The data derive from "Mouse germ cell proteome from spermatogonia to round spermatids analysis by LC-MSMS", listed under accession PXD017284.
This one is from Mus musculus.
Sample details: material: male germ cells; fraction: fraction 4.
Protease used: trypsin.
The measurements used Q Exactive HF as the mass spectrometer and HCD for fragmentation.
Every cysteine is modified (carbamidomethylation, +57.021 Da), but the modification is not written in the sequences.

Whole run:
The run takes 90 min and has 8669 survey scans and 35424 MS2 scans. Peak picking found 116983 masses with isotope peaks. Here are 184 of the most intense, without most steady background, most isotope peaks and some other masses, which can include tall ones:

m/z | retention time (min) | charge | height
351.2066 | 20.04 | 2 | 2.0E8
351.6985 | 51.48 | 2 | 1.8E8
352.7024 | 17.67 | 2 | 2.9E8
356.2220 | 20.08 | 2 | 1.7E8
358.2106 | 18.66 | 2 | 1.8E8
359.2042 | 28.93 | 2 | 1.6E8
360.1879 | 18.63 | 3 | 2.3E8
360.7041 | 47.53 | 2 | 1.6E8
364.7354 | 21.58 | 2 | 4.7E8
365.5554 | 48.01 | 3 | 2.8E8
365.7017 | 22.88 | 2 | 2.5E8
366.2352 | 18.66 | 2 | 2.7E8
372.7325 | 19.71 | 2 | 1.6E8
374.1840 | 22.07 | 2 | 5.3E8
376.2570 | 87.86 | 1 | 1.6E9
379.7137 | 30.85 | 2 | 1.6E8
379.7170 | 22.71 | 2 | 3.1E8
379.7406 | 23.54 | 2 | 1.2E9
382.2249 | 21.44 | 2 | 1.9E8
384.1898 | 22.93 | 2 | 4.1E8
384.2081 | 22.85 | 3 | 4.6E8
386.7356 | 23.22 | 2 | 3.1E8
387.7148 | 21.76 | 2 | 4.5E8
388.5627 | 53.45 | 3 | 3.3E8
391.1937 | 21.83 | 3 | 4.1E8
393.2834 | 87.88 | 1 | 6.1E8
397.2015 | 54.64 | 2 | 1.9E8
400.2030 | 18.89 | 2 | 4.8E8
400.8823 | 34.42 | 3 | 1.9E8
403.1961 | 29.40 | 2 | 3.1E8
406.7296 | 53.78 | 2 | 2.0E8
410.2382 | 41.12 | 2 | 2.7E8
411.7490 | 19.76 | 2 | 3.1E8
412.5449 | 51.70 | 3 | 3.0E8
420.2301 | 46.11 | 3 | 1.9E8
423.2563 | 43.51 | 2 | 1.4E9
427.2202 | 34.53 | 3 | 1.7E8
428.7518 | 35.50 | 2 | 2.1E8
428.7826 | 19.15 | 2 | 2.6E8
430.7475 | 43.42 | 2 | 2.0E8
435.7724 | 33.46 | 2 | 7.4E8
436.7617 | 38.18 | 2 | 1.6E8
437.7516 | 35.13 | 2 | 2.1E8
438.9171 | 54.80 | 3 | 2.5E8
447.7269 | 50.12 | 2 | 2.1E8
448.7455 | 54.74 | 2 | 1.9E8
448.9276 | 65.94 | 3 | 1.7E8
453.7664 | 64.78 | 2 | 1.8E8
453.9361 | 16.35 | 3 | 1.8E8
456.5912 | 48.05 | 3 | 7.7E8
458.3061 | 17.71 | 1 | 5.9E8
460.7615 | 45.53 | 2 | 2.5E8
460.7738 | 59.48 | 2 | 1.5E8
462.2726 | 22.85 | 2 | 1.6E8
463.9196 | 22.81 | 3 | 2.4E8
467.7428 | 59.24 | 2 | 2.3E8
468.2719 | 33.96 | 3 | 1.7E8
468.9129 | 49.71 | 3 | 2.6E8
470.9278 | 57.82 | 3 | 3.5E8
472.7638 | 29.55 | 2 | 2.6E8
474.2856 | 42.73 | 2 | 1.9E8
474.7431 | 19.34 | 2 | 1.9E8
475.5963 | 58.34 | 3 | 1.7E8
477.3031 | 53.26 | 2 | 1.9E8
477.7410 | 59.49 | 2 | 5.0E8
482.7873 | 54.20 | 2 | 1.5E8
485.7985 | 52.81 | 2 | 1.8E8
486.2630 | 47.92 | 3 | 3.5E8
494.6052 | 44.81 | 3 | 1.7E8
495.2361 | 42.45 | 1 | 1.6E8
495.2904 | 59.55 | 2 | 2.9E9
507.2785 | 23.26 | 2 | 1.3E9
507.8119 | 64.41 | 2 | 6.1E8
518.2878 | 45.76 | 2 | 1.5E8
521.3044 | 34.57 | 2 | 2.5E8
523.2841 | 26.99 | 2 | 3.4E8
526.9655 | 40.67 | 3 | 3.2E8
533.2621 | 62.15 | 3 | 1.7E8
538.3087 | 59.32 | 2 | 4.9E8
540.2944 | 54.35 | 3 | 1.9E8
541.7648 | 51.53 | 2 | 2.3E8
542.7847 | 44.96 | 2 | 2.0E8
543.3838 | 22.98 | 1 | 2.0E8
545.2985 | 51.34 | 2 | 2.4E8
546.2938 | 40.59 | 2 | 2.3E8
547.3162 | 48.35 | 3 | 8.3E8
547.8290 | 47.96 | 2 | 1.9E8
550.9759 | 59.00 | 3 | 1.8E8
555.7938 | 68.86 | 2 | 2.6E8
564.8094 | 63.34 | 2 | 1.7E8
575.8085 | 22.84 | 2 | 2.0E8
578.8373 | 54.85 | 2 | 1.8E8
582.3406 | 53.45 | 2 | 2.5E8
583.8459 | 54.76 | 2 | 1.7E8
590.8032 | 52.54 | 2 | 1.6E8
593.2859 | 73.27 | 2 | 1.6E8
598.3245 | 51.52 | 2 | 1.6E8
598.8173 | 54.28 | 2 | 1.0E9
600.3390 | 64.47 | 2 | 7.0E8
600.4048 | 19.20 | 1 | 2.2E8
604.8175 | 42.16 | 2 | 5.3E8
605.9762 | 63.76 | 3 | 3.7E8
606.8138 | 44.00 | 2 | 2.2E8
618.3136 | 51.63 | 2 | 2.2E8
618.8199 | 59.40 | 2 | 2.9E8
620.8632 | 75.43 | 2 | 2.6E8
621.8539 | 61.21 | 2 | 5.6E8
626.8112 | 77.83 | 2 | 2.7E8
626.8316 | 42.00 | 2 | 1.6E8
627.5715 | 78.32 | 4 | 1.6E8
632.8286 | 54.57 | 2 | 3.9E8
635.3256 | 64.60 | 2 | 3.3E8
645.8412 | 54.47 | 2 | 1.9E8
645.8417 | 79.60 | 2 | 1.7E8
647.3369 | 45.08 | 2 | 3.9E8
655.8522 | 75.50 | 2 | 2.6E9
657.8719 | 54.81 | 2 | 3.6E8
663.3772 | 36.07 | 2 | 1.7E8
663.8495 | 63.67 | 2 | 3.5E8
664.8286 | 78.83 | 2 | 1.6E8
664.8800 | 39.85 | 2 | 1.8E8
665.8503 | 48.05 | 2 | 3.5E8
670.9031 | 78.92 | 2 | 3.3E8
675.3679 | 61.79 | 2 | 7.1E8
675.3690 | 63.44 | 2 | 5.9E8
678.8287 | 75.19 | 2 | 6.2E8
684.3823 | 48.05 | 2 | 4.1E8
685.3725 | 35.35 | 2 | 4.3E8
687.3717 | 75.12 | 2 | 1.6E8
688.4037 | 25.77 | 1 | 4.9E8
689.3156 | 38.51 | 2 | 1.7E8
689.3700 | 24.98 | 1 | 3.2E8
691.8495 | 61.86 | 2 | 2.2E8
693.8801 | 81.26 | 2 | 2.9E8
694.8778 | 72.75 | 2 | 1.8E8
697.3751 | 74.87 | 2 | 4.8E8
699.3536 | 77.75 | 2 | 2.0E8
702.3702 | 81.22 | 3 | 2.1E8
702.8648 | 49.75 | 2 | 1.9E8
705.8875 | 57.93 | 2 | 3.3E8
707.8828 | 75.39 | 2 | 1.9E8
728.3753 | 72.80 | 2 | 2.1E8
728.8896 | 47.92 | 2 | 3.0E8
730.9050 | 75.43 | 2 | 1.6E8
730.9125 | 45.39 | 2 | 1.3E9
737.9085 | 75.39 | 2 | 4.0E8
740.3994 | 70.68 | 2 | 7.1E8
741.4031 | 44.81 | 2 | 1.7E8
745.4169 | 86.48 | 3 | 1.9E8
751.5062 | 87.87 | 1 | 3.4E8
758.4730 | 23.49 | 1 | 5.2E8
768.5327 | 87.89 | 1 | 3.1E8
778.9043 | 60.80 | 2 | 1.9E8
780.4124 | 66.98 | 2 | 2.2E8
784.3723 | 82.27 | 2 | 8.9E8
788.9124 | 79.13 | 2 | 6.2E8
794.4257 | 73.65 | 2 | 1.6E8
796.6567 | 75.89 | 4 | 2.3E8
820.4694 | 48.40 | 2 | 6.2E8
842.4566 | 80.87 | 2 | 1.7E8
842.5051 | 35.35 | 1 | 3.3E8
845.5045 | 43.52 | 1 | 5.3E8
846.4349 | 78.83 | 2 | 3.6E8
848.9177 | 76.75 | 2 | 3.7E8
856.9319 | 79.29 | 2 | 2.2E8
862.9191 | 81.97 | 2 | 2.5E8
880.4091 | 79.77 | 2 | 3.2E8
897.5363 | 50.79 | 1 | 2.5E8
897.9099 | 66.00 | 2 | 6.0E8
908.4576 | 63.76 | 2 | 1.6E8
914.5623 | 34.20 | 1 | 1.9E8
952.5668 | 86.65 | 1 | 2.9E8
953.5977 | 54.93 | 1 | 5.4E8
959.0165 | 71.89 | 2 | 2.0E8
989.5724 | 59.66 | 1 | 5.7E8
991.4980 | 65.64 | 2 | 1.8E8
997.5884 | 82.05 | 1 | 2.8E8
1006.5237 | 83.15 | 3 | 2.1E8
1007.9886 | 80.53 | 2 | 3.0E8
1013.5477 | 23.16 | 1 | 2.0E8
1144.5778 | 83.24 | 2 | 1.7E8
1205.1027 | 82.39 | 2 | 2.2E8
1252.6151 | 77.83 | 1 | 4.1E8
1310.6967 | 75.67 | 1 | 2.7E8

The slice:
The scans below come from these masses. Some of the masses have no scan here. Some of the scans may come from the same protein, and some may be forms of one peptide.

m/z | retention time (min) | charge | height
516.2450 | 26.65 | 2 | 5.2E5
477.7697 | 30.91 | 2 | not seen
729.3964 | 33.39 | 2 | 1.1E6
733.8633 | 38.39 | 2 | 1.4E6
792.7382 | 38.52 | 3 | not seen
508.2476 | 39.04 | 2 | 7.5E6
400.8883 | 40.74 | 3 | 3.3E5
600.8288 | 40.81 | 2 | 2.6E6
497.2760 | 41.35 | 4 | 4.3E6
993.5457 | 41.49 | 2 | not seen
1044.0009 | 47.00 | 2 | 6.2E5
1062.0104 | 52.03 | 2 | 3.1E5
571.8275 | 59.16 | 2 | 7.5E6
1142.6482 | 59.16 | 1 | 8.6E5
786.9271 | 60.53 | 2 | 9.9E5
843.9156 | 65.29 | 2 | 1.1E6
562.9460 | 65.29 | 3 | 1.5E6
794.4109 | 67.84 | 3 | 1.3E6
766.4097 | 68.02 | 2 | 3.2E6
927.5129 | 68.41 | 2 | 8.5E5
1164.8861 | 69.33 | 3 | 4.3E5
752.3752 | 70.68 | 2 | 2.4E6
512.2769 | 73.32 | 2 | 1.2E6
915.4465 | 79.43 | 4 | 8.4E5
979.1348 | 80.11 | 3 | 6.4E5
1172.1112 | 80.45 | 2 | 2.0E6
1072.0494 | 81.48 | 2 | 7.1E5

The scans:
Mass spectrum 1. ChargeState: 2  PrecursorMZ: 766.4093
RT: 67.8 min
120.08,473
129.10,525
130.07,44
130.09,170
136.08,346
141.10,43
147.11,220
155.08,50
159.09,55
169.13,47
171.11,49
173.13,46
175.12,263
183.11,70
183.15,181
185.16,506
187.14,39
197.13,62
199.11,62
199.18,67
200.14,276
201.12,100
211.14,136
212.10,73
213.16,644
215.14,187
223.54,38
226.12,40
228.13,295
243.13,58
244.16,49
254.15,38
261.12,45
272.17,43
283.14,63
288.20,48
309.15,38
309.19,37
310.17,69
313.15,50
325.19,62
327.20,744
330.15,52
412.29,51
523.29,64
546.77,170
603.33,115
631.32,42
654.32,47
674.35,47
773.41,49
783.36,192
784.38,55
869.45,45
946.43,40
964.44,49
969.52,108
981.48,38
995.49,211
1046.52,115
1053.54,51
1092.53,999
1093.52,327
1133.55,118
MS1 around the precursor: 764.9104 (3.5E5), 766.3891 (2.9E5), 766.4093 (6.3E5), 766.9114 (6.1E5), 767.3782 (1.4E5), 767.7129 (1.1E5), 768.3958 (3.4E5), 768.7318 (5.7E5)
Call: VLNLPPNTIMEYK
Confidence: 0.99
Source protein: Eukaryotic translation initiation factor 4E type 2 (Eif4e2, Q8BMB3)
Fragment ions: 1092.53 y9 | 327.20 b3 | 213.16 b2 | 129.10 y1-H2O | 185.16 a2 | 136.08 Imm-Y | 228.13 int(LN) | 200.14 int(LN-CO) | 147.11 y1 | 995.49 y8 | 215.14 int(TI) | 183.15 int(LP-CO) | 130.09 y1-NH3 | 546.77 y9²⁺ | 211.14 int(LP) | 212.10 int(PN) | 310.17 y2 | 523.29 int(PPNTI) | 325.19 int(NLP) | 197.13 int(TI-H2O) | 784.38 y6 | 313.15 int(PNT) | 654.32 int(PPNTIM) | 187.14 int(TI-CO) | 309.15 int(PPN) | 309.19 b3-H2O

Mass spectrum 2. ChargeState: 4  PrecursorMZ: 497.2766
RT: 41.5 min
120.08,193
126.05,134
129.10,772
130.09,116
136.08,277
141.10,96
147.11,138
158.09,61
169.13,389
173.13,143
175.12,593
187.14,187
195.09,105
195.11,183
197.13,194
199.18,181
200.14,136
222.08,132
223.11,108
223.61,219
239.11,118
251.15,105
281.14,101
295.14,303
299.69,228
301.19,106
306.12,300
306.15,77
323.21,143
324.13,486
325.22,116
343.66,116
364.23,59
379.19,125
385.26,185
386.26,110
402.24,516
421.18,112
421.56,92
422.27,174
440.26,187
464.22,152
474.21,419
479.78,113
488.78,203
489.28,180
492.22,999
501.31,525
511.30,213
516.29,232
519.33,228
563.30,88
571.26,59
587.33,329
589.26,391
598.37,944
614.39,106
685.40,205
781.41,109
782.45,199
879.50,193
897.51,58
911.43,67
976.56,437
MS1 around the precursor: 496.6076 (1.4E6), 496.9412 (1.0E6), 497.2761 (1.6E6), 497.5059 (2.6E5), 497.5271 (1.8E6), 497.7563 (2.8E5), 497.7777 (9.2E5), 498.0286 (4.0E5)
Call: EGHPAPPPVKPPPSPVNIR
Confidence: 0.99
Source protein: WAS/WASL-interacting protein family member 2 (Wipf2, Q6PEV3)
Fragment ions: 492.22 b5 | 598.37 y5 | 175.12 y1 | 501.31 y4 | 402.24 y3 | 324.13 b3 | 976.56 y9 | 474.21 b5-H2O | 589.26 b6 | 169.13 int(PV-CO) | 295.14 b6²⁺ | 306.12 b3-H2O | 299.69 y5²⁺ | 519.33 int(PPPVK) | 685.40 y6 | 488.78 y9²⁺ | 782.45 y7 | 197.13 int(PV) | 879.50 y8 | 440.26 y8²⁺ | 195.11 int(PP) | 422.27 int(PPVK) | 464.22 a5 | 323.21 int(KPP) | 379.19 int(PPPS) | 343.66 b7²⁺ | 325.22 int(PVK) | 479.78 y9-H2O²⁺ | 421.18 b4 | 195.09 int(GH) | 306.15 int(HPA) | 158.09 y1-NH3 | 571.26 b6-H2O
Likely interfering peptide: LLHTLEGHAMPIR, 3+, precursor 496.61. Ions: 364.23 b3 | 516.29 y4 | 587.33 y5 | 781.41 y7

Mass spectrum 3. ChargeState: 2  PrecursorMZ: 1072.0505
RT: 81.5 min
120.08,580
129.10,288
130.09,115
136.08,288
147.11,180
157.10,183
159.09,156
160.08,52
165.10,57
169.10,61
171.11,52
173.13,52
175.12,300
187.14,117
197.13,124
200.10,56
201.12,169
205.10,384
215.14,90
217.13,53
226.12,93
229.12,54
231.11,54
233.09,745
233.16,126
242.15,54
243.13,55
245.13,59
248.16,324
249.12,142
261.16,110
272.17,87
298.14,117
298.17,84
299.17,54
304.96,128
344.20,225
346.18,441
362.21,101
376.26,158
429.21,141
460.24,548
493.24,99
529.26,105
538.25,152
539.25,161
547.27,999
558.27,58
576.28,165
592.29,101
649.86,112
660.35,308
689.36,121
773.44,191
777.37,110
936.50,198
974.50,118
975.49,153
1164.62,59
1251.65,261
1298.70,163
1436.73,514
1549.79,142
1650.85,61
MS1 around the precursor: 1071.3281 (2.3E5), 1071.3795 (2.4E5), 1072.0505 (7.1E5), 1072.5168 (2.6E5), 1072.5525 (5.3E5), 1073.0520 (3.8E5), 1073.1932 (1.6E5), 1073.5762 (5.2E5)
Call: TMLFTIGQSEVYLISPDTK
Confidence: 0.99
Source protein: TBC1 domain family member 1 (Tbc1d1, Q60949)
Fragment ions: 547.27 y5 | 233.09 b2 | 120.08 Imm-F | 460.24 y4 | 1436.73 y13 | 346.18 b3 | 205.10 a2 | 248.16 y2 | 660.35 y6 | 129.10 y1-H2O | 136.08 Imm-Y | 1251.65 y11 | 344.20 int(LFT-H2O) | 936.50 y8 | 773.44 y7 | 147.11 y1 | 201.12 int(IS) | 576.28 b5-H2O | 249.12 int(FT) | 1549.79 y14 | 233.16 int(LF-CO) | 197.13 int(TI-H2O) | 689.36 b6-H2O | 187.14 int(TI-CO) | 130.09 y1-NH3 | 261.16 int(LF) | 529.26 y5-H2O | 362.21 int(LFT) | 493.24 b4 | 215.14 int(TI) | 298.17 int(ISP) | 1650.85 y15 | 1164.62 y10 | 245.13 int(ML) | 229.12 int(EV) | 299.17 int(IGQ) | 231.11 int(FT-H2O) | 217.13 int(ML-CO) | 173.13 int(IS-CO) | 171.11 int(IG)

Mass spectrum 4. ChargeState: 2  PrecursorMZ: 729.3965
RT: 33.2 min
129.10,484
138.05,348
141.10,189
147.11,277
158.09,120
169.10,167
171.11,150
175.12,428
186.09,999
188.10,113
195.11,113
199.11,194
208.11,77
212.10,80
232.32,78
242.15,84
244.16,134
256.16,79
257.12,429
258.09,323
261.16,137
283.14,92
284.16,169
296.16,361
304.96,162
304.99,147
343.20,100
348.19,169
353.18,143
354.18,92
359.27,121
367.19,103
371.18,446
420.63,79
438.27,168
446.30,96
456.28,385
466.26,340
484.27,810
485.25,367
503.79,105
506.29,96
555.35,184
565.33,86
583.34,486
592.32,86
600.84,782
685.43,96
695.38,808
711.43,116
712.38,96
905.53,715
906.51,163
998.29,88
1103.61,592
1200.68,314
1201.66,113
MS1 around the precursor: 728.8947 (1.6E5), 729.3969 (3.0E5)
Call: ANAPPTPLPLHSNK as its M+1 isotope
Confidence: 0.99
Source protein: WAS/WASL-interacting protein family member 2 (Wipf2, Q6PEV3)
Fragment ions: 186.09 b2 | 695.38 y6 | 600.84 y11²⁺ | 905.53 y8 | 1103.61 y10 | 129.10 y1-H2O | 257.12 b3 | 485.25 y4 | 296.16 int(PPT) | 1200.68 y11 | 147.11 y1 | 199.11 int(PT) | 141.10 int(AP-CO) | 348.19 y3 | 169.10 int(AP) | 171.11 int(PT-CO) | 261.16 y2 | 158.09 a2 | 195.11 int(PP) | 503.79 y9²⁺ | 506.29 int(PPTPL) | 354.18 b4 | 283.14 int(NAP) | 592.32 y11-NH3²⁺

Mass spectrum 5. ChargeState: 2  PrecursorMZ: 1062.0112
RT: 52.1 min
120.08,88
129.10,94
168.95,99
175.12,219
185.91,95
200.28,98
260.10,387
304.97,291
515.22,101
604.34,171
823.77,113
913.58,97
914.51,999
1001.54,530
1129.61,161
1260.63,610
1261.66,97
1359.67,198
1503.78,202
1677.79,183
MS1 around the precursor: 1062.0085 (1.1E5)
Call: SVMQSSGSVMQSPGGVTQSLR
Confidence: 0.90
Source protein: SUMO-interacting motif-containing protein 1 (Simc1, E9Q6E9)
Fragment ions: 914.51 y9 | 1260.63 y12 | 1001.54 y10 | 260.10 int(MQ) | 175.12 y1 | 1503.78 y15 | 1677.79 y17 | 604.34 y5 | 1129.61 y11 | 515.22 b5-H2O

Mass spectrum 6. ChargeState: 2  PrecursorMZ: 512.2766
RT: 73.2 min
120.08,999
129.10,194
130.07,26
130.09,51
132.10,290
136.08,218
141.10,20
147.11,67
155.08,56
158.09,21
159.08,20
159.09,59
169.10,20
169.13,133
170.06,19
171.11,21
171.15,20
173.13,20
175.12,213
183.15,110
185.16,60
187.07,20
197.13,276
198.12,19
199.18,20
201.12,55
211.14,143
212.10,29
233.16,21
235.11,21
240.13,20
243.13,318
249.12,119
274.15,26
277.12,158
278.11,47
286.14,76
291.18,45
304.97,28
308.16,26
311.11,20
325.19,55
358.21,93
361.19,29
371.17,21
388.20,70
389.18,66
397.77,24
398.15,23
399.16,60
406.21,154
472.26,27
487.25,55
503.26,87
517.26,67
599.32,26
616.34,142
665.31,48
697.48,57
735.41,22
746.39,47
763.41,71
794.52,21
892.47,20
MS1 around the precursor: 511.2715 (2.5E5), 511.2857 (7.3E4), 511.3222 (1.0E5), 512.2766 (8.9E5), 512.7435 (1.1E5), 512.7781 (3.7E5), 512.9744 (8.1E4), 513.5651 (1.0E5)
Call: KYNPLFEL
Confidence: 0.99
Source protein: MKIAA4127 protein (Bltp3a, Q570Z6)
Fragment ions: 120.08 Imm-F | 243.13 y2-H2O | 132.10 y1 | 136.08 Imm-Y | 277.12 int(FE) | 406.21 b3 | 211.14 int(PL) | 616.34 b5 | 249.12 int(FE-CO) | 183.15 int(PL-CO) | 358.21 int(PLF) | 503.26 b4 | 763.41 b6 | 388.20 b3-H2O | 389.18 b3-NH3 | 325.19 int(NPL) | 487.25 int(PLFE) | 278.11 int(YN) | 212.10 int(NP) | 472.26 int(NPLF) | 599.32 b5-NH3 | 274.15 b2-H2O | 735.41 a6

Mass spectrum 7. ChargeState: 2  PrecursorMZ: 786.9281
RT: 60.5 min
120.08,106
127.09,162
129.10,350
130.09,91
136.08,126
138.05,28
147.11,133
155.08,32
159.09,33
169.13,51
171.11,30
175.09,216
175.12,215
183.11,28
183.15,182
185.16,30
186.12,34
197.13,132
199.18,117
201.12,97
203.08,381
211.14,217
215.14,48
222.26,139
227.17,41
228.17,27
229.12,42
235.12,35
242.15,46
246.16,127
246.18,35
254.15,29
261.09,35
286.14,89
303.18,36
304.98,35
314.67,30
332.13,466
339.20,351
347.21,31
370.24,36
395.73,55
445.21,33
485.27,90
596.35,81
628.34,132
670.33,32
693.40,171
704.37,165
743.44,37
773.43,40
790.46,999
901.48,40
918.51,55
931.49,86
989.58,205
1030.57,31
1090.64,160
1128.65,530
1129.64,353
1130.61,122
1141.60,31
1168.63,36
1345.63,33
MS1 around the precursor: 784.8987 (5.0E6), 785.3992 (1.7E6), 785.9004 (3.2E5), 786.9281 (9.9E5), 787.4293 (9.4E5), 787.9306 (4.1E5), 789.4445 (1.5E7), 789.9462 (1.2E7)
Call: AMEIPLQPPPPVQR
Confidence: 0.99
Source protein: Golgi reassembly-stacking protein 1 (Gorasp1, Q91X51)
Fragment ions: 790.46 y7 | 1128.65 y10 | 332.13 b3 | 203.08 b2 | 339.20 int(PLQ) | 211.14 int(IP) | 175.09 a2 | 175.12 y1 | 183.15 int(IP-CO) | 693.40 y6 | 197.13 int(PV) | 596.35 y5 | 918.51 y8 | 395.73 y7²⁺ | 169.13 int(PV-CO) | 242.15 int(LQ) | 773.43 y7-NH3 | 901.48 y8-NH3 | 303.18 y2 | 261.09 int(ME) | 445.21 b4

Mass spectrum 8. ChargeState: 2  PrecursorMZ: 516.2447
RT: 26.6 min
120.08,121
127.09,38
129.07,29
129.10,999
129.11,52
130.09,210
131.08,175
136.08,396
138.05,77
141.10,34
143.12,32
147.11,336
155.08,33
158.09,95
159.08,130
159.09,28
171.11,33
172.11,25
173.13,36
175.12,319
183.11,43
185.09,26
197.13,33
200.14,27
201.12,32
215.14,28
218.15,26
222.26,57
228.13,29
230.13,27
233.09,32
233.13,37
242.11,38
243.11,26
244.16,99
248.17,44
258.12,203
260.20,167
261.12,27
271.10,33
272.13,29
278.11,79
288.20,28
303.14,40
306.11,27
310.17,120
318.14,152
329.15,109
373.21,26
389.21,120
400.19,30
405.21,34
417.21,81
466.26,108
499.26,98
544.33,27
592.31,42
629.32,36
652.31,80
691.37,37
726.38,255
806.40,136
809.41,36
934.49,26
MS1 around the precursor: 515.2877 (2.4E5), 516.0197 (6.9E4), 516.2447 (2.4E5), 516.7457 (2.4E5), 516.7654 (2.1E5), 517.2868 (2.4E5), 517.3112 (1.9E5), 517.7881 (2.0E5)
Call: SAM(ox)PYGVYK
Confidence: 0.99
Source protein: Arginyl-tRNA--protein transferase 1 (Ate1, Q9Z2A5)
Fragment ions: 129.10 y1-H2O | 136.08 Imm-Y | 147.11 y1 | 726.38 y6 | 130.09 y1-NH3 | 131.08 a2 | 318.14 int(PYG) | 159.08 b2 | 310.17 y2 | 466.26 y4 | 417.21 int(PYGV) | 242.11 b3-CH4SO | 629.32 y5 | 306.11 b3

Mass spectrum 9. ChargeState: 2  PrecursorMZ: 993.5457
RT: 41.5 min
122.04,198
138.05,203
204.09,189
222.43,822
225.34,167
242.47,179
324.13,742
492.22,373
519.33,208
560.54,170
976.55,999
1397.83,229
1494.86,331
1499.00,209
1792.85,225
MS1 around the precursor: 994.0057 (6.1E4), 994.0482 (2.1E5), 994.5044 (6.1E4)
The same neutral mass as scan 2, at another charge and at about the same time. Shared peaks include that scan's b3, b5 and y9.
Call: EGHPAPPPVKPPPSPVNIR
Confidence: 0.60
Source protein: WAS/WASL-interacting protein family member 2 (Wipf2, Q6PEV3), if the peptide is right
Fragment ions: 976.55 y9 | 324.13 b3 | 492.22 b5 | 1494.86 y14 | 1397.83 y13 | 519.33 int(PPPVK)

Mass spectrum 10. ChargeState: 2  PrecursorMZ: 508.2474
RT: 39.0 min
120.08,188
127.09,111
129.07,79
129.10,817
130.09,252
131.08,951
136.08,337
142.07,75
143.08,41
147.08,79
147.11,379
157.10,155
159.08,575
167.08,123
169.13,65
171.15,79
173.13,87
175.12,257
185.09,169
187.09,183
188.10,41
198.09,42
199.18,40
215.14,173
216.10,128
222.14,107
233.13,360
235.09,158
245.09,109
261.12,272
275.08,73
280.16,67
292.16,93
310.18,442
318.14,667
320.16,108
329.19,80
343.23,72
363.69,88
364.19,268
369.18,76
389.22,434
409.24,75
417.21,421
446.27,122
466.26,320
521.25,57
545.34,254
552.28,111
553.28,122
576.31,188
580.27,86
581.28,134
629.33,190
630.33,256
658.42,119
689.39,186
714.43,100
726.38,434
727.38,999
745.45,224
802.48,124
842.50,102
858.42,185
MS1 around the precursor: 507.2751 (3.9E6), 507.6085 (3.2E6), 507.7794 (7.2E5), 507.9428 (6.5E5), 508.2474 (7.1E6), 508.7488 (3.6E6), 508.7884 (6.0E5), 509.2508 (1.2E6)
Relative to scan 8, this peptide measures about 15.99 Da lighter. The peaks in common include that scan's b2, y1, y2, y4, y5 and y6.
Call: SAMPYGVYK
Confidence: 0.99
Source protein: Arginyl-tRNA--protein transferase 1 (Ate1, Q9Z2A5)
Fragment ions: 131.08 a2 | 129.10 y1-H2O | 318.14 int(PYG) | 159.08 b2 | 310.18 y2 | 726.38 y6 | 417.21 int(PYGV) | 147.11 y1 | 136.08 Imm-Y | 466.26 y4 | 130.09 y1-NH3 | 629.33 y5 | 320.16 int(YGV) | 292.16 y2-H2O | 363.69 y6²⁺ | 580.27 int(PYGVY) | 409.24 y3

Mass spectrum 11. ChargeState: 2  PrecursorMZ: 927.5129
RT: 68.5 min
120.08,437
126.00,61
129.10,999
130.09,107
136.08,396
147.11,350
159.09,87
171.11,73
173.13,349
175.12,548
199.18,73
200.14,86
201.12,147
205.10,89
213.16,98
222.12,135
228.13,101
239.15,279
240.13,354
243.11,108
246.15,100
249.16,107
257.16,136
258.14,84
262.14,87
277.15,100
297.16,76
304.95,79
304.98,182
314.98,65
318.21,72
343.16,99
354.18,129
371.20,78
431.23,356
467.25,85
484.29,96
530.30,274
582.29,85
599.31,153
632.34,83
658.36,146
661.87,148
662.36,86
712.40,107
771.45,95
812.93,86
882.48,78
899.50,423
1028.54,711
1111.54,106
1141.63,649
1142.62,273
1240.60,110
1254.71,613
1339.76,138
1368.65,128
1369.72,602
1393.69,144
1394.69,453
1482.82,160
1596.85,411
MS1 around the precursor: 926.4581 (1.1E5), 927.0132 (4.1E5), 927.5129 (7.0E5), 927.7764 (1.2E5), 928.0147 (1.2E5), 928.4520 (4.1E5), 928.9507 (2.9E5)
Call: KQNLDLLEQLQVANAR as its M+1 isotope
Confidence: 0.99
Source protein: TBC1 domain family member 1 (Tbc1d1, Q60949)
Fragment ions: 1028.54 y9 | 1141.63 y10 | 1254.71 y11 | 1369.72 y12 | 175.12 y1 | 899.50 y8 | 1596.85 y14 | 431.23 y4 | 240.13 b2-NH3 | 239.15 b2-H2O | 530.30 y5 | 1482.82 y13 | 599.31 b5 | 658.36 y6 | 257.16 b2 | 354.18 b3-NH3 | 243.11 int(QN) | 712.40 b6 | 228.13 int(NL) | 246.15 y2 | 343.16 int(NLD) | 484.29 b4 | 771.45 y7 | 662.36 b11²⁺ | 200.14 int(NL-CO) | 582.29 b5-NH3 | 467.25 b4-NH3 | 371.20 b3 | 882.48 y8-NH3 | 171.11 int(VA)

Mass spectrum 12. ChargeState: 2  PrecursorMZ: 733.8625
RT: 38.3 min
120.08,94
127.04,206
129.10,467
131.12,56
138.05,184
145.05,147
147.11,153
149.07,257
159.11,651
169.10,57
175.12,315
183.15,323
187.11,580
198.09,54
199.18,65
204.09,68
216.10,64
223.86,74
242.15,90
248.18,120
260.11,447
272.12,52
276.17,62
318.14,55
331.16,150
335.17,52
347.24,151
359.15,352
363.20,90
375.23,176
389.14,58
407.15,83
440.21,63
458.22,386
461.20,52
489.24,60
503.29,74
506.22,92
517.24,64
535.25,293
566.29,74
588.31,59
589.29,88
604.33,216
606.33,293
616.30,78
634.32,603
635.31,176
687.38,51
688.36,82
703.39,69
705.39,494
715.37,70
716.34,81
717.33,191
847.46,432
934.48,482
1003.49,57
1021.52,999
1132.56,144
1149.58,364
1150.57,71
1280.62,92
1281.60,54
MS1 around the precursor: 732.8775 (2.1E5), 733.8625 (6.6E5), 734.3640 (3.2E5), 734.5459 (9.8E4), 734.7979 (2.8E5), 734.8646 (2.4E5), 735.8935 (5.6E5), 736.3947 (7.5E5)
Call: SVMQSSGSVTQSLR
Confidence: 0.99
Source protein: SUMO-interacting motif-containing protein 1 (Simc1, E9Q6E9)
Fragment ions: 1021.52 y10 | 159.11 a2 | 187.11 b2 | 934.48 y9 | 847.46 y8 | 1149.58 y11 | 175.12 y1 | 604.33 y5 | 375.23 y3 | 331.16 int(SGSV) | 1132.56 y11-NH3 | 1280.62 y12 | 566.29 y11-H2O²⁺ | 503.29 y4 | 703.39 y6 | 169.10 b2-H2O | 1003.49 y10-H2O | 318.14 b3

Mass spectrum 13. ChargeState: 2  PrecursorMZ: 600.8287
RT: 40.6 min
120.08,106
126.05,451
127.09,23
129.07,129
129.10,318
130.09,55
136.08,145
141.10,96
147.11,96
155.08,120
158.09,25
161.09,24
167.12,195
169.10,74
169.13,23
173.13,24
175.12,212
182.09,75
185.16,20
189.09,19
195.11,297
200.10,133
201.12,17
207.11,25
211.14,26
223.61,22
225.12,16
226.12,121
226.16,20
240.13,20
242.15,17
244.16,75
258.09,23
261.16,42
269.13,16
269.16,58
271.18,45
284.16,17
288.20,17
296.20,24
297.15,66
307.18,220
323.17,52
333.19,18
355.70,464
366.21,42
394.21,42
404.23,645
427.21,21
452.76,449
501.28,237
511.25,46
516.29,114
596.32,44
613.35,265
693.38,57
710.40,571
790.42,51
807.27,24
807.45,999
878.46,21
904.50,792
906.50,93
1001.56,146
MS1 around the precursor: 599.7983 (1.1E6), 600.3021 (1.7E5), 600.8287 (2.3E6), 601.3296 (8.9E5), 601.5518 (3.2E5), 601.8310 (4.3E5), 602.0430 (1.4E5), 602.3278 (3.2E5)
Call: GAAPPPPPPMIR
Confidence: 0.99
Source protein: WAS/WASL-interacting protein family member 2 (Wipf2, Q6PEV3)
Fragment ions: 807.45 y7 | 904.50 y8 | 404.23 y7²⁺ | 710.40 y6 | 355.70 y6²⁺ | 452.76 y8²⁺ | 195.11 int(PP) | 613.35 y5 | 501.28 y9²⁺ | 175.12 y1 | 167.12 int(PP-CO) | 1001.56 y9 | 200.10 b3 | 129.07 b2 | 516.29 y4 | 141.10 int(AP-CO) | 182.09 b3-H2O | 169.10 int(AP) | 297.15 b4 | 269.16 a4 | 693.38 y6-NH3 | 790.42 y7-NH3 | 271.18 y2-NH3 | 596.32 y5-NH3 | 366.21 a5 | 394.21 b5 | 158.09 y1-NH3 | 240.13 int(AAP) | 288.20 y2

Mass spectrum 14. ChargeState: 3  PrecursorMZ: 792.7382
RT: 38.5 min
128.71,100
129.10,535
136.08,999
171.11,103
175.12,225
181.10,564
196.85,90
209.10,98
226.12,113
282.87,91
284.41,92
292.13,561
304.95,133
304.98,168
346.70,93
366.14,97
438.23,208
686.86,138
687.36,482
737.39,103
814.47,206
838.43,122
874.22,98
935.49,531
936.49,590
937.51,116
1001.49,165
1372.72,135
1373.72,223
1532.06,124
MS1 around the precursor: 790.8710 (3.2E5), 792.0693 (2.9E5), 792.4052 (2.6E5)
Call: YQMVVHKDPPDKPTVSQFTR as its M+3 isotope
Confidence: 0.90
Source protein: Arginyl-tRNA--protein transferase 1 (Ate1, Q9Z2A5)
Fragment ions: 136.08 Imm-Y | 936.49 y8+i | 292.13 b2 | 935.49 y8 | 687.36 y12²⁺+i | 175.12 y1 | 1373.72 y12+i | 438.23 int(KDPP) | 1001.49 b8 | 686.86 y12²⁺ | 1372.72 y12 | 838.43 y7 | 737.39 y6

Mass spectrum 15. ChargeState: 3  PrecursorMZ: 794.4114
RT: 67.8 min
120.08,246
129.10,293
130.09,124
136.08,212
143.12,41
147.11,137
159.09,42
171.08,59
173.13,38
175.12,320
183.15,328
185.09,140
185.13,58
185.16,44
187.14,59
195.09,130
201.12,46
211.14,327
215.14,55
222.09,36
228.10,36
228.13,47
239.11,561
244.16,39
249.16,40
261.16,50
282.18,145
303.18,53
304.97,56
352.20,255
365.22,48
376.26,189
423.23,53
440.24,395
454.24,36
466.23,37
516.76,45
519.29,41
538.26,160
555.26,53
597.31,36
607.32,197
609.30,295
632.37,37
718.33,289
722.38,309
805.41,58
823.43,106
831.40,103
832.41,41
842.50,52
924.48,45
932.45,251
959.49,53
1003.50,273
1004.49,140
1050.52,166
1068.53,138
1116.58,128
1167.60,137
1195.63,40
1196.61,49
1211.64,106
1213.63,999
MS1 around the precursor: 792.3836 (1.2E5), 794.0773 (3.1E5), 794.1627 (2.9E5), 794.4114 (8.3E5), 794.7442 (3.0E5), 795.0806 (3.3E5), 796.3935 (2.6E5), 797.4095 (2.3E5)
Call: THLADAITTSGVPLATLYDHQR as its M+1 isotope
Confidence: 0.99
Source protein: Centrosome-associated protein 350 (Cep350, E9Q309)
Fragment ions: 1213.63 y10 | 239.11 b2 | 440.24 y3 | 183.15 int(PL-CO) | 211.14 int(PL) | 175.12 y1 | 722.38 b7 | 609.30 b6 | 718.33 y5 | 1003.50 y8 | 352.20 b3 | 932.45 y7 | 136.08 Imm-Y | 607.32 y10²⁺ | 1050.52 b11-H2O | 538.26 b5 | 282.18 int(PLA) | 1068.53 b11 | 1167.60 b12 | 1116.58 y9 | 823.43 b8 | 831.40 y6 | 187.14 int(IT-CO) | 185.13 int(LA) | 805.41 b8-H2O | 215.14 int(IT) | 423.23 b4 | 555.26 y4 | 303.18 y2 | 1196.61 y10-NH3 | 924.48 b9 | 1195.63 y10-H2O

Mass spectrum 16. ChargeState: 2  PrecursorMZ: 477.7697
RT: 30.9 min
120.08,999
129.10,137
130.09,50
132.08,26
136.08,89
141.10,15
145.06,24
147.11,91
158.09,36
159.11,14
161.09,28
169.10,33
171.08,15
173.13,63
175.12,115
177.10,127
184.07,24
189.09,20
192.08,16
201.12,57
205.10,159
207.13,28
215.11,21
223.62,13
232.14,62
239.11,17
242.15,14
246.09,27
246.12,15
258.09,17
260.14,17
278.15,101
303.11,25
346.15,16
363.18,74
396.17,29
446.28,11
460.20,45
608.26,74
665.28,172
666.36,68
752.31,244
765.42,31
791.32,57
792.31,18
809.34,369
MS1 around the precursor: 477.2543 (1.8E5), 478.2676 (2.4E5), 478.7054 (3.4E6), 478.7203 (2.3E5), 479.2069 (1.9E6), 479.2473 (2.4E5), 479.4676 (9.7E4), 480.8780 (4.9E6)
Call: unassigned

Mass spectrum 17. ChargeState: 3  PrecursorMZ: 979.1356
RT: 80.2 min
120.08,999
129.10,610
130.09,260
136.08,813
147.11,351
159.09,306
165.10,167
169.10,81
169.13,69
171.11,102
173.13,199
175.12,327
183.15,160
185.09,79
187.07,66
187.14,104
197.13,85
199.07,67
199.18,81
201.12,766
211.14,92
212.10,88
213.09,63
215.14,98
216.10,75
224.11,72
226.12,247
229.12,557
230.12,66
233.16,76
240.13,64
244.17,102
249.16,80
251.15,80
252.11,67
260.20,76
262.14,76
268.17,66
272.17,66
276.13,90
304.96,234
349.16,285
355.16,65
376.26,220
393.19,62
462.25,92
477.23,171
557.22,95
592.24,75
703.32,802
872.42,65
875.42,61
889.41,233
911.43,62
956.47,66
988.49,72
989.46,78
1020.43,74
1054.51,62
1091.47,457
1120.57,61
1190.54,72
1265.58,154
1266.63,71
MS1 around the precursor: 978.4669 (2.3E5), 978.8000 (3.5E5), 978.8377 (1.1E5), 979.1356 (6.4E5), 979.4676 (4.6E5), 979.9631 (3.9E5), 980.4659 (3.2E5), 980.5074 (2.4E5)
Call: DLIPNHLSYYIYNHVAMWPEQSDK as its M+2 isotope
Confidence: 0.90
Source protein: Leucine--tRNA ligase, cytoplasmic (Lars1, Q8BMJ2)
Fragment ions: 136.08 Imm-Y | 703.32 y6 | 201.12 a2 | 129.10 y1-H2O | 229.12 b2 | 1091.47 y9 | 147.11 y1 | 159.09 Imm-W | 349.16 int(PNH) | 130.09 y1-NH3 | 889.41 y7 | 477.23 y4 | 183.15 int(IP-CO) | 171.11 int(VA) | 557.22 int(PEQSD) | 462.25 int(IPNH) | 211.14 int(IP) | 212.10 int(PN) | 251.15 int(HL) | 262.14 y2 | 216.10 int(QS) | 1020.43 y8 | 1190.54 y10 | 224.11 int(NH-CO) | 252.11 int(NH) | 230.12 y4-H2O²⁺ | 872.42 b14²⁺ | 355.16 int(PEQ)

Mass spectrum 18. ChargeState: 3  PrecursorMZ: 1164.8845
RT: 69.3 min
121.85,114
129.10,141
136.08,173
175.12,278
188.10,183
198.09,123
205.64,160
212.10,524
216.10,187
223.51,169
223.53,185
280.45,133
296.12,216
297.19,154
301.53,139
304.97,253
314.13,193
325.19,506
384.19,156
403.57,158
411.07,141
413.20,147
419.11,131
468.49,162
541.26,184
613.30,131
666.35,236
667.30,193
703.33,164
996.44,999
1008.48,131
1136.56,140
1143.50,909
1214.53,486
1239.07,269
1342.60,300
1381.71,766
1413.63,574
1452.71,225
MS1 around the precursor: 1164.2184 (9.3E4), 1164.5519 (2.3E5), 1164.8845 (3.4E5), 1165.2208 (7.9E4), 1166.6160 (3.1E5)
Call: SLAPESVQTTPPAPSAQQTWAQAFGGSQGSSSSSR as its M+2 isotope
Confidence: 0.60
Source protein: MKIAA4127 protein (Bltp3a, Q570Z6), if the peptide is right
Fragment ions: 996.44 y11 | 1143.50 y12 | 1413.63 y15 | 1214.53 y13 | 1342.60 y14 | 175.12 y1 | 1239.07 y25²⁺ | 666.35 b7-H2O | 667.30 y7 | 216.10 int(SQ) | 541.26 int(PESVQ) | 188.10 int(SQ-CO) | 384.19 int(PSAQ) | 198.09 int(SQ-H2O)

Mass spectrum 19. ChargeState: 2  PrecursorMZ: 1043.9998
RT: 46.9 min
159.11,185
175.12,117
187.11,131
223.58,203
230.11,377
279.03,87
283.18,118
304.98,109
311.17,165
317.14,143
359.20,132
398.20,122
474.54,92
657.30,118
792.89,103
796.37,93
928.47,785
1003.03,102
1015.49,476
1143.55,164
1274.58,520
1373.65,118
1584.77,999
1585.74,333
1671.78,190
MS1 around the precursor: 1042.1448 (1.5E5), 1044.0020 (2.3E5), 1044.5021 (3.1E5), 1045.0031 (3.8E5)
Call: SVTQSPGGVMQSPGGVMQSPR
Confidence: 0.99
Source protein: SUMO-interacting motif-containing protein 1 (Simc1, E9Q6E9)
Fragment ions: 1584.77 y16 | 928.47 y9 | 1274.58 y12 | 1015.49 y10 | 230.11 int(TQ) | 1671.78 y17 | 159.11 a2 | 311.17 int(PGGV) | 1143.55 y11 | 317.14 int(TQS) | 359.20 y3 | 187.11 b2 | 398.20 b4-H2O | 1373.65 y13 | 175.12 y1 | 792.89 y16²⁺ | 796.37 b9-NH3

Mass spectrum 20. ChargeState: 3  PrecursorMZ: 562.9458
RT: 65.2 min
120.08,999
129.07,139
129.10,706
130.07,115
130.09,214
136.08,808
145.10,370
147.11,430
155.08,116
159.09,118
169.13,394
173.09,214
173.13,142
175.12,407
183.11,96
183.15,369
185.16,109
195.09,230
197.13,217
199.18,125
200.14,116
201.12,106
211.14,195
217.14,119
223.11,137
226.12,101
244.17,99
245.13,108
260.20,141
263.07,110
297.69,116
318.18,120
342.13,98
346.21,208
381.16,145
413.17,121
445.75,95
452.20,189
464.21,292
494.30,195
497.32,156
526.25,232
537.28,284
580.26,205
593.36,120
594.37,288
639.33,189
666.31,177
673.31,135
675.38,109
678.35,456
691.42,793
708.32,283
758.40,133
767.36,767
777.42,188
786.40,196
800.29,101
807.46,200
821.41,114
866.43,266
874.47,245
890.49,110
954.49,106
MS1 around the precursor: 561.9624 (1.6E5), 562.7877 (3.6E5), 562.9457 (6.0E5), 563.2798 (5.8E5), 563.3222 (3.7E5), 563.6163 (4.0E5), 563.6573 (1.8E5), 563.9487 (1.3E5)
Call: GHWAQQLVTEFQSR
Confidence: 0.99
Source protein: MKIAA4127 protein (Bltp3a, Q570Z6)
Fragment ions: 120.08 Imm-F | 767.36 y6 | 175.12 y1 | 537.28 y4 | 708.32 b6 | 866.43 y7 | 195.09 b2 | 580.26 b5 | 452.20 b4 | 666.31 y5 | 381.16 b3 | 159.09 Imm-W | 821.41 b7

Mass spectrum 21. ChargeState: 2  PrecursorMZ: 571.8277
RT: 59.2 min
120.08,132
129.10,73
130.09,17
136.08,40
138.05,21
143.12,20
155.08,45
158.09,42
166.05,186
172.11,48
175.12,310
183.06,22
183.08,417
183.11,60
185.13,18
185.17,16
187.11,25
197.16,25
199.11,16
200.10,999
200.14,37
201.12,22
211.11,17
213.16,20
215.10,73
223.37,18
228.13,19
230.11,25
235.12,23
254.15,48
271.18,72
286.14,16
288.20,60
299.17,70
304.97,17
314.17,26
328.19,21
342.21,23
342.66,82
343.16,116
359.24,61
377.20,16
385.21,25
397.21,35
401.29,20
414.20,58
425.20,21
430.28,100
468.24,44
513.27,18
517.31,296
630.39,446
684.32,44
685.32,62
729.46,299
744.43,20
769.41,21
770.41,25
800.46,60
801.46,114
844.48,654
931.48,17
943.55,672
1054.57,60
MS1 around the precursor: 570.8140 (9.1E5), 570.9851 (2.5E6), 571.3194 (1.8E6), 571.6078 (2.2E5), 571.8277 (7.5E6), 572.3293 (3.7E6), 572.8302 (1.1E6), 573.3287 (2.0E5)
Call: AQVDVLSAALR
Confidence: 0.99
Source protein: Serine/threonine-protein phosphatase 4 regulatory subunit 1 (Ppp4r1, Q8K2V1)
Fragment ions: 200.10 b2 | 943.55 y9 | 844.48 y8 | 630.39 y6 | 183.08 b2-NH3 | 175.12 y1 | 729.46 y7 | 517.31 y5 | 343.16 int(QVD) | 430.28 y4 | 215.10 int(VD) | 271.18 a3 | 299.17 b3 | 359.24 y3 | 183.11 int(LS-H2O) | 288.20 y2 | 414.20 b4 | 172.11 a2 | 158.09 y1-NH3 | 314.17 int(VDV) | 187.11 int(VD-CO) | 230.11 int(SAA) | 342.21 y3-NH3 | 201.12 int(LS) | 328.19 int(DVL) | 213.16 int(VL) | 228.13 int(QV) | 513.27 b5 | 185.13 int(AL) | 185.17 int(VL-CO)

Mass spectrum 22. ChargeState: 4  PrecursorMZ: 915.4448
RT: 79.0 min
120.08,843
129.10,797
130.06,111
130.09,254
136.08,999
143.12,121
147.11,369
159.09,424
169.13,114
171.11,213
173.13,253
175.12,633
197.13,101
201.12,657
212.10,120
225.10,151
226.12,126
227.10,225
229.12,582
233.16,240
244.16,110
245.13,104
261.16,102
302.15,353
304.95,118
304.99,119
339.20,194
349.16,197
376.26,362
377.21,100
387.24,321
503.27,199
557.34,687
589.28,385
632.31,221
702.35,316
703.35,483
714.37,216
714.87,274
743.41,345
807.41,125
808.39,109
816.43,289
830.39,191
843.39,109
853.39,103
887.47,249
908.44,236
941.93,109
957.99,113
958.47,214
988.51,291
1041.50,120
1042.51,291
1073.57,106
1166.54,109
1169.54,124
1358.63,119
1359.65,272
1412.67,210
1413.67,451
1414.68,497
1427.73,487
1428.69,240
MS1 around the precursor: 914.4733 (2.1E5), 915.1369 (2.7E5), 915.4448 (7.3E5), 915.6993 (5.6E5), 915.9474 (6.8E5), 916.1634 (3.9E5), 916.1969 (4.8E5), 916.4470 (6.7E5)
Call: DLIPNHLSYYIYN(deam)HVAMWPEQSDKWPVSVR
Confidence: 0.50
Alternative assignments: DLIPN(deam)HLSYYIYNHVAMWPEQSDKWPVSVR, probability 0.25
Source protein: Leucine--tRNA ligase, cytoplasmic (Lars1, Q8BMJ2), if the peptide is right
Fragment ions (top candidate): 136.08 Imm-Y | 557.34 y5 | 201.12 a2 | 175.12 y1 | 229.12 b2 | 1427.73 y12 | 159.09 Imm-W | 302.15 int(VAM) | 743.41 y6 | 714.87 y12²⁺+i | 1428.69 y23²⁺ | 908.44 y15²⁺ | 714.37 y12²⁺ | 349.16 int(PNH) | 807.41 y13²⁺ | 1073.57 y9

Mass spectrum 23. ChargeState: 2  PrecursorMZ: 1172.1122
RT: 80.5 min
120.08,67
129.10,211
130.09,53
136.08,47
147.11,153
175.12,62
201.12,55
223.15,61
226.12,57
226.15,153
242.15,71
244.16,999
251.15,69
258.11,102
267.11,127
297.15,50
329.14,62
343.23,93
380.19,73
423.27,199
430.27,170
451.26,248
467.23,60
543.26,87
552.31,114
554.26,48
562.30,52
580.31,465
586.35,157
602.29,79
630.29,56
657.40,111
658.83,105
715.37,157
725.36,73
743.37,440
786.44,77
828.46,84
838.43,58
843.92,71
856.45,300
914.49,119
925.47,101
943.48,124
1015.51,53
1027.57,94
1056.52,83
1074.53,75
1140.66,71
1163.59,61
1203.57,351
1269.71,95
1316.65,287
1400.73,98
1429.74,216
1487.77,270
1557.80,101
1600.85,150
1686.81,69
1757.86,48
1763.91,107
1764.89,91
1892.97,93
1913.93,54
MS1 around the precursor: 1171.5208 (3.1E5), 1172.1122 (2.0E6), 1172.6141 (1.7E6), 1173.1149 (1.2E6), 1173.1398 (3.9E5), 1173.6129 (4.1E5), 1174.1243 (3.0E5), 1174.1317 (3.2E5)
Call: LSLHEYLSMELLQEAGVSVPK
Confidence: 0.99
Source protein: Succinate--CoA ligase [ADP-forming] subunit beta, mitochondrial (Sucla2, Q9Z2I9)
Fragment ions: 244.16 y2 | 580.31 b5 | 743.37 b6 | 1203.57 b10 | 856.45 b7 | 1316.65 b11 | 1487.77 y14 | 451.26 b4 | 1429.74 b12 | 129.10 y1-H2O | 423.27 a4 | 430.27 y4 | 586.35 y6 | 715.37 b12²⁺ | 226.15 y2-H2O | 147.11 y1 | 1600.85 y15 | 267.11 int(HE) | 943.48 b8 | 914.49 y9 | 552.31 a5 | 657.40 y7 | 1763.91 y16 | 658.83 b11²⁺ | 258.11 int(QE) | 925.47 b8-H2O | 1557.80 b13 | 1400.73 y13 | 1269.71 y12 | 1027.57 y10 | 1892.97 y17 | 343.23 y3 | 543.26 int(LHEY) | 828.46 a7 | 1056.52 b9-H2O | 602.29 b10²⁺ | 786.44 y8 | 1074.53 b9 | 380.19 int(LHE) | 725.36 b6-H2O | 843.92 b14²⁺ | 242.15 int(LQ) | 1140.66 y11 | 251.15 int(LH) | 329.14 int(QEA) | 1163.59 prec-NH3²⁺ | 223.15 int(LH-CO) | 467.23 int(SLHE) | 201.12 b2 | 130.09 y1-NH3 | 1015.51 y18²⁺ | 562.30 b5-H2O | 1757.86 b15 | 136.08 Imm-Y

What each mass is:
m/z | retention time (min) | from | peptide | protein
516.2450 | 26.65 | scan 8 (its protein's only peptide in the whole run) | SAM(ox)PYGVYK | Ate1 (rests on one peptide)
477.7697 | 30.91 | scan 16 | no label | -
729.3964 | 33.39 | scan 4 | ANAPPTPLPLHSNK as its M+1 isotope | Wipf2
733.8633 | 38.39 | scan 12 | SVMQSSGSVTQSLR | Simc1
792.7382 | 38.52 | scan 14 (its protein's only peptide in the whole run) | YQMVVHKDPPDKPTVSQFTR as its M+3 isotope | Ate1 (rests on one peptide)
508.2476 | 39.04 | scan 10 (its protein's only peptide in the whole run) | SAMPYGVYK | Ate1 (rests on one peptide)
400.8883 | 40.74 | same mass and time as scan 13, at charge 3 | GAAPPPPPPMIR | Wipf2
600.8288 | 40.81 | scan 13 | GAAPPPPPPMIR | Wipf2
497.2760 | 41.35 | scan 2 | EGHPAPPPVKPPPSPVNIR | Wipf2
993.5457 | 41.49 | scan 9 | EGHPAPPPVKPPPSPVNIR (uncertain) | Wipf2, if the peptide is right
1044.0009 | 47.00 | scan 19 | SVTQSPGGVMQSPGGVMQSPR | Simc1
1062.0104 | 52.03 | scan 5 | SVMQSSGSVMQSPGGVTQSLR | Simc1
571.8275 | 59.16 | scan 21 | AQVDVLSAALR | Ppp4r1
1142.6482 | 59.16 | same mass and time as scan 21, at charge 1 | AQVDVLSAALR | Ppp4r1
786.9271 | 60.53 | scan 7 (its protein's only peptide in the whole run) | AMEIPLQPPPPVQR | Gorasp1 (rests on one peptide)
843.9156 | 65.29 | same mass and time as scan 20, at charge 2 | GHWAQQLVTEFQSR | Bltp3a
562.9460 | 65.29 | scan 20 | GHWAQQLVTEFQSR | Bltp3a
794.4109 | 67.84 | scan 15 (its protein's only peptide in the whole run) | THLADAITTSGVPLATLYDHQR as its M+1 isotope | Cep350 (rests on one peptide)
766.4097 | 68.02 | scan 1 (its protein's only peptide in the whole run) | VLNLPPNTIMEYK | Eif4e2 (rests on one peptide)
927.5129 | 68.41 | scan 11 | KQNLDLLEQLQVANAR as its M+1 isotope | Tbc1d1
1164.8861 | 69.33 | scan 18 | SLAPESVQTTPPAPSAQQTWAQAFGGSQGSSSSSR as its M+2 isotope (uncertain) | Bltp3a, if the peptide is right
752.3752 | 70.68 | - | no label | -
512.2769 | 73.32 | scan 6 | KYNPLFEL | Bltp3a
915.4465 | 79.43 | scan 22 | DLIPNHLSYYIYN(deam)HVAMWPEQSDKWPVSVR (only a guess) | Lars1, if the peptide is right
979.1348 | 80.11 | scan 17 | DLIPNHLSYYIYNHVAMWPEQSDK as its M+2 isotope | Lars1
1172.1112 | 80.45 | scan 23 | LSLHEYLSMELLQEAGVSVPK | Sucla2
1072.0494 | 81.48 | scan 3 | TMLFTIGQSEVYLISPDTK | Tbc1d1

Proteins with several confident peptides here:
- Scans 2, 4 and 13: 3 peptides of WAS/WASL-interacting protein family member 2 (Wipf2, Q6PEV3). These scans cover residues 186-199, 222-240 and 322-333 of its 440 residues. Scan 9 may belong here too.
- Scans 3 and 11: 2 peptides of TBC1 domain family member 1 (Tbc1d1, Q60949). These scans cover residues 282-300 and 1179-1194 of its 1255 residues.
- Scans 5, 12 and 19: 3 peptides of SUMO-interacting motif-containing protein 1 (Simc1, E9Q6E9). These scans cover residues 401-414 and 429-470 of its 1354 residues.
- Scans 6 and 20: 2 peptides of MKIAA4127 protein (Bltp3a, Q570Z6). These scans cover residues 470-483 and 1503-1510 of its 1510 residues. Scan 18 may belong here too.
- Scans 8, 10 and 14: 2 peptides of Arginyl-tRNA--protein transferase 1 (Ate1, Q9Z2A5). These scans cover residues 296-315 and 476-484 of its 516 residues.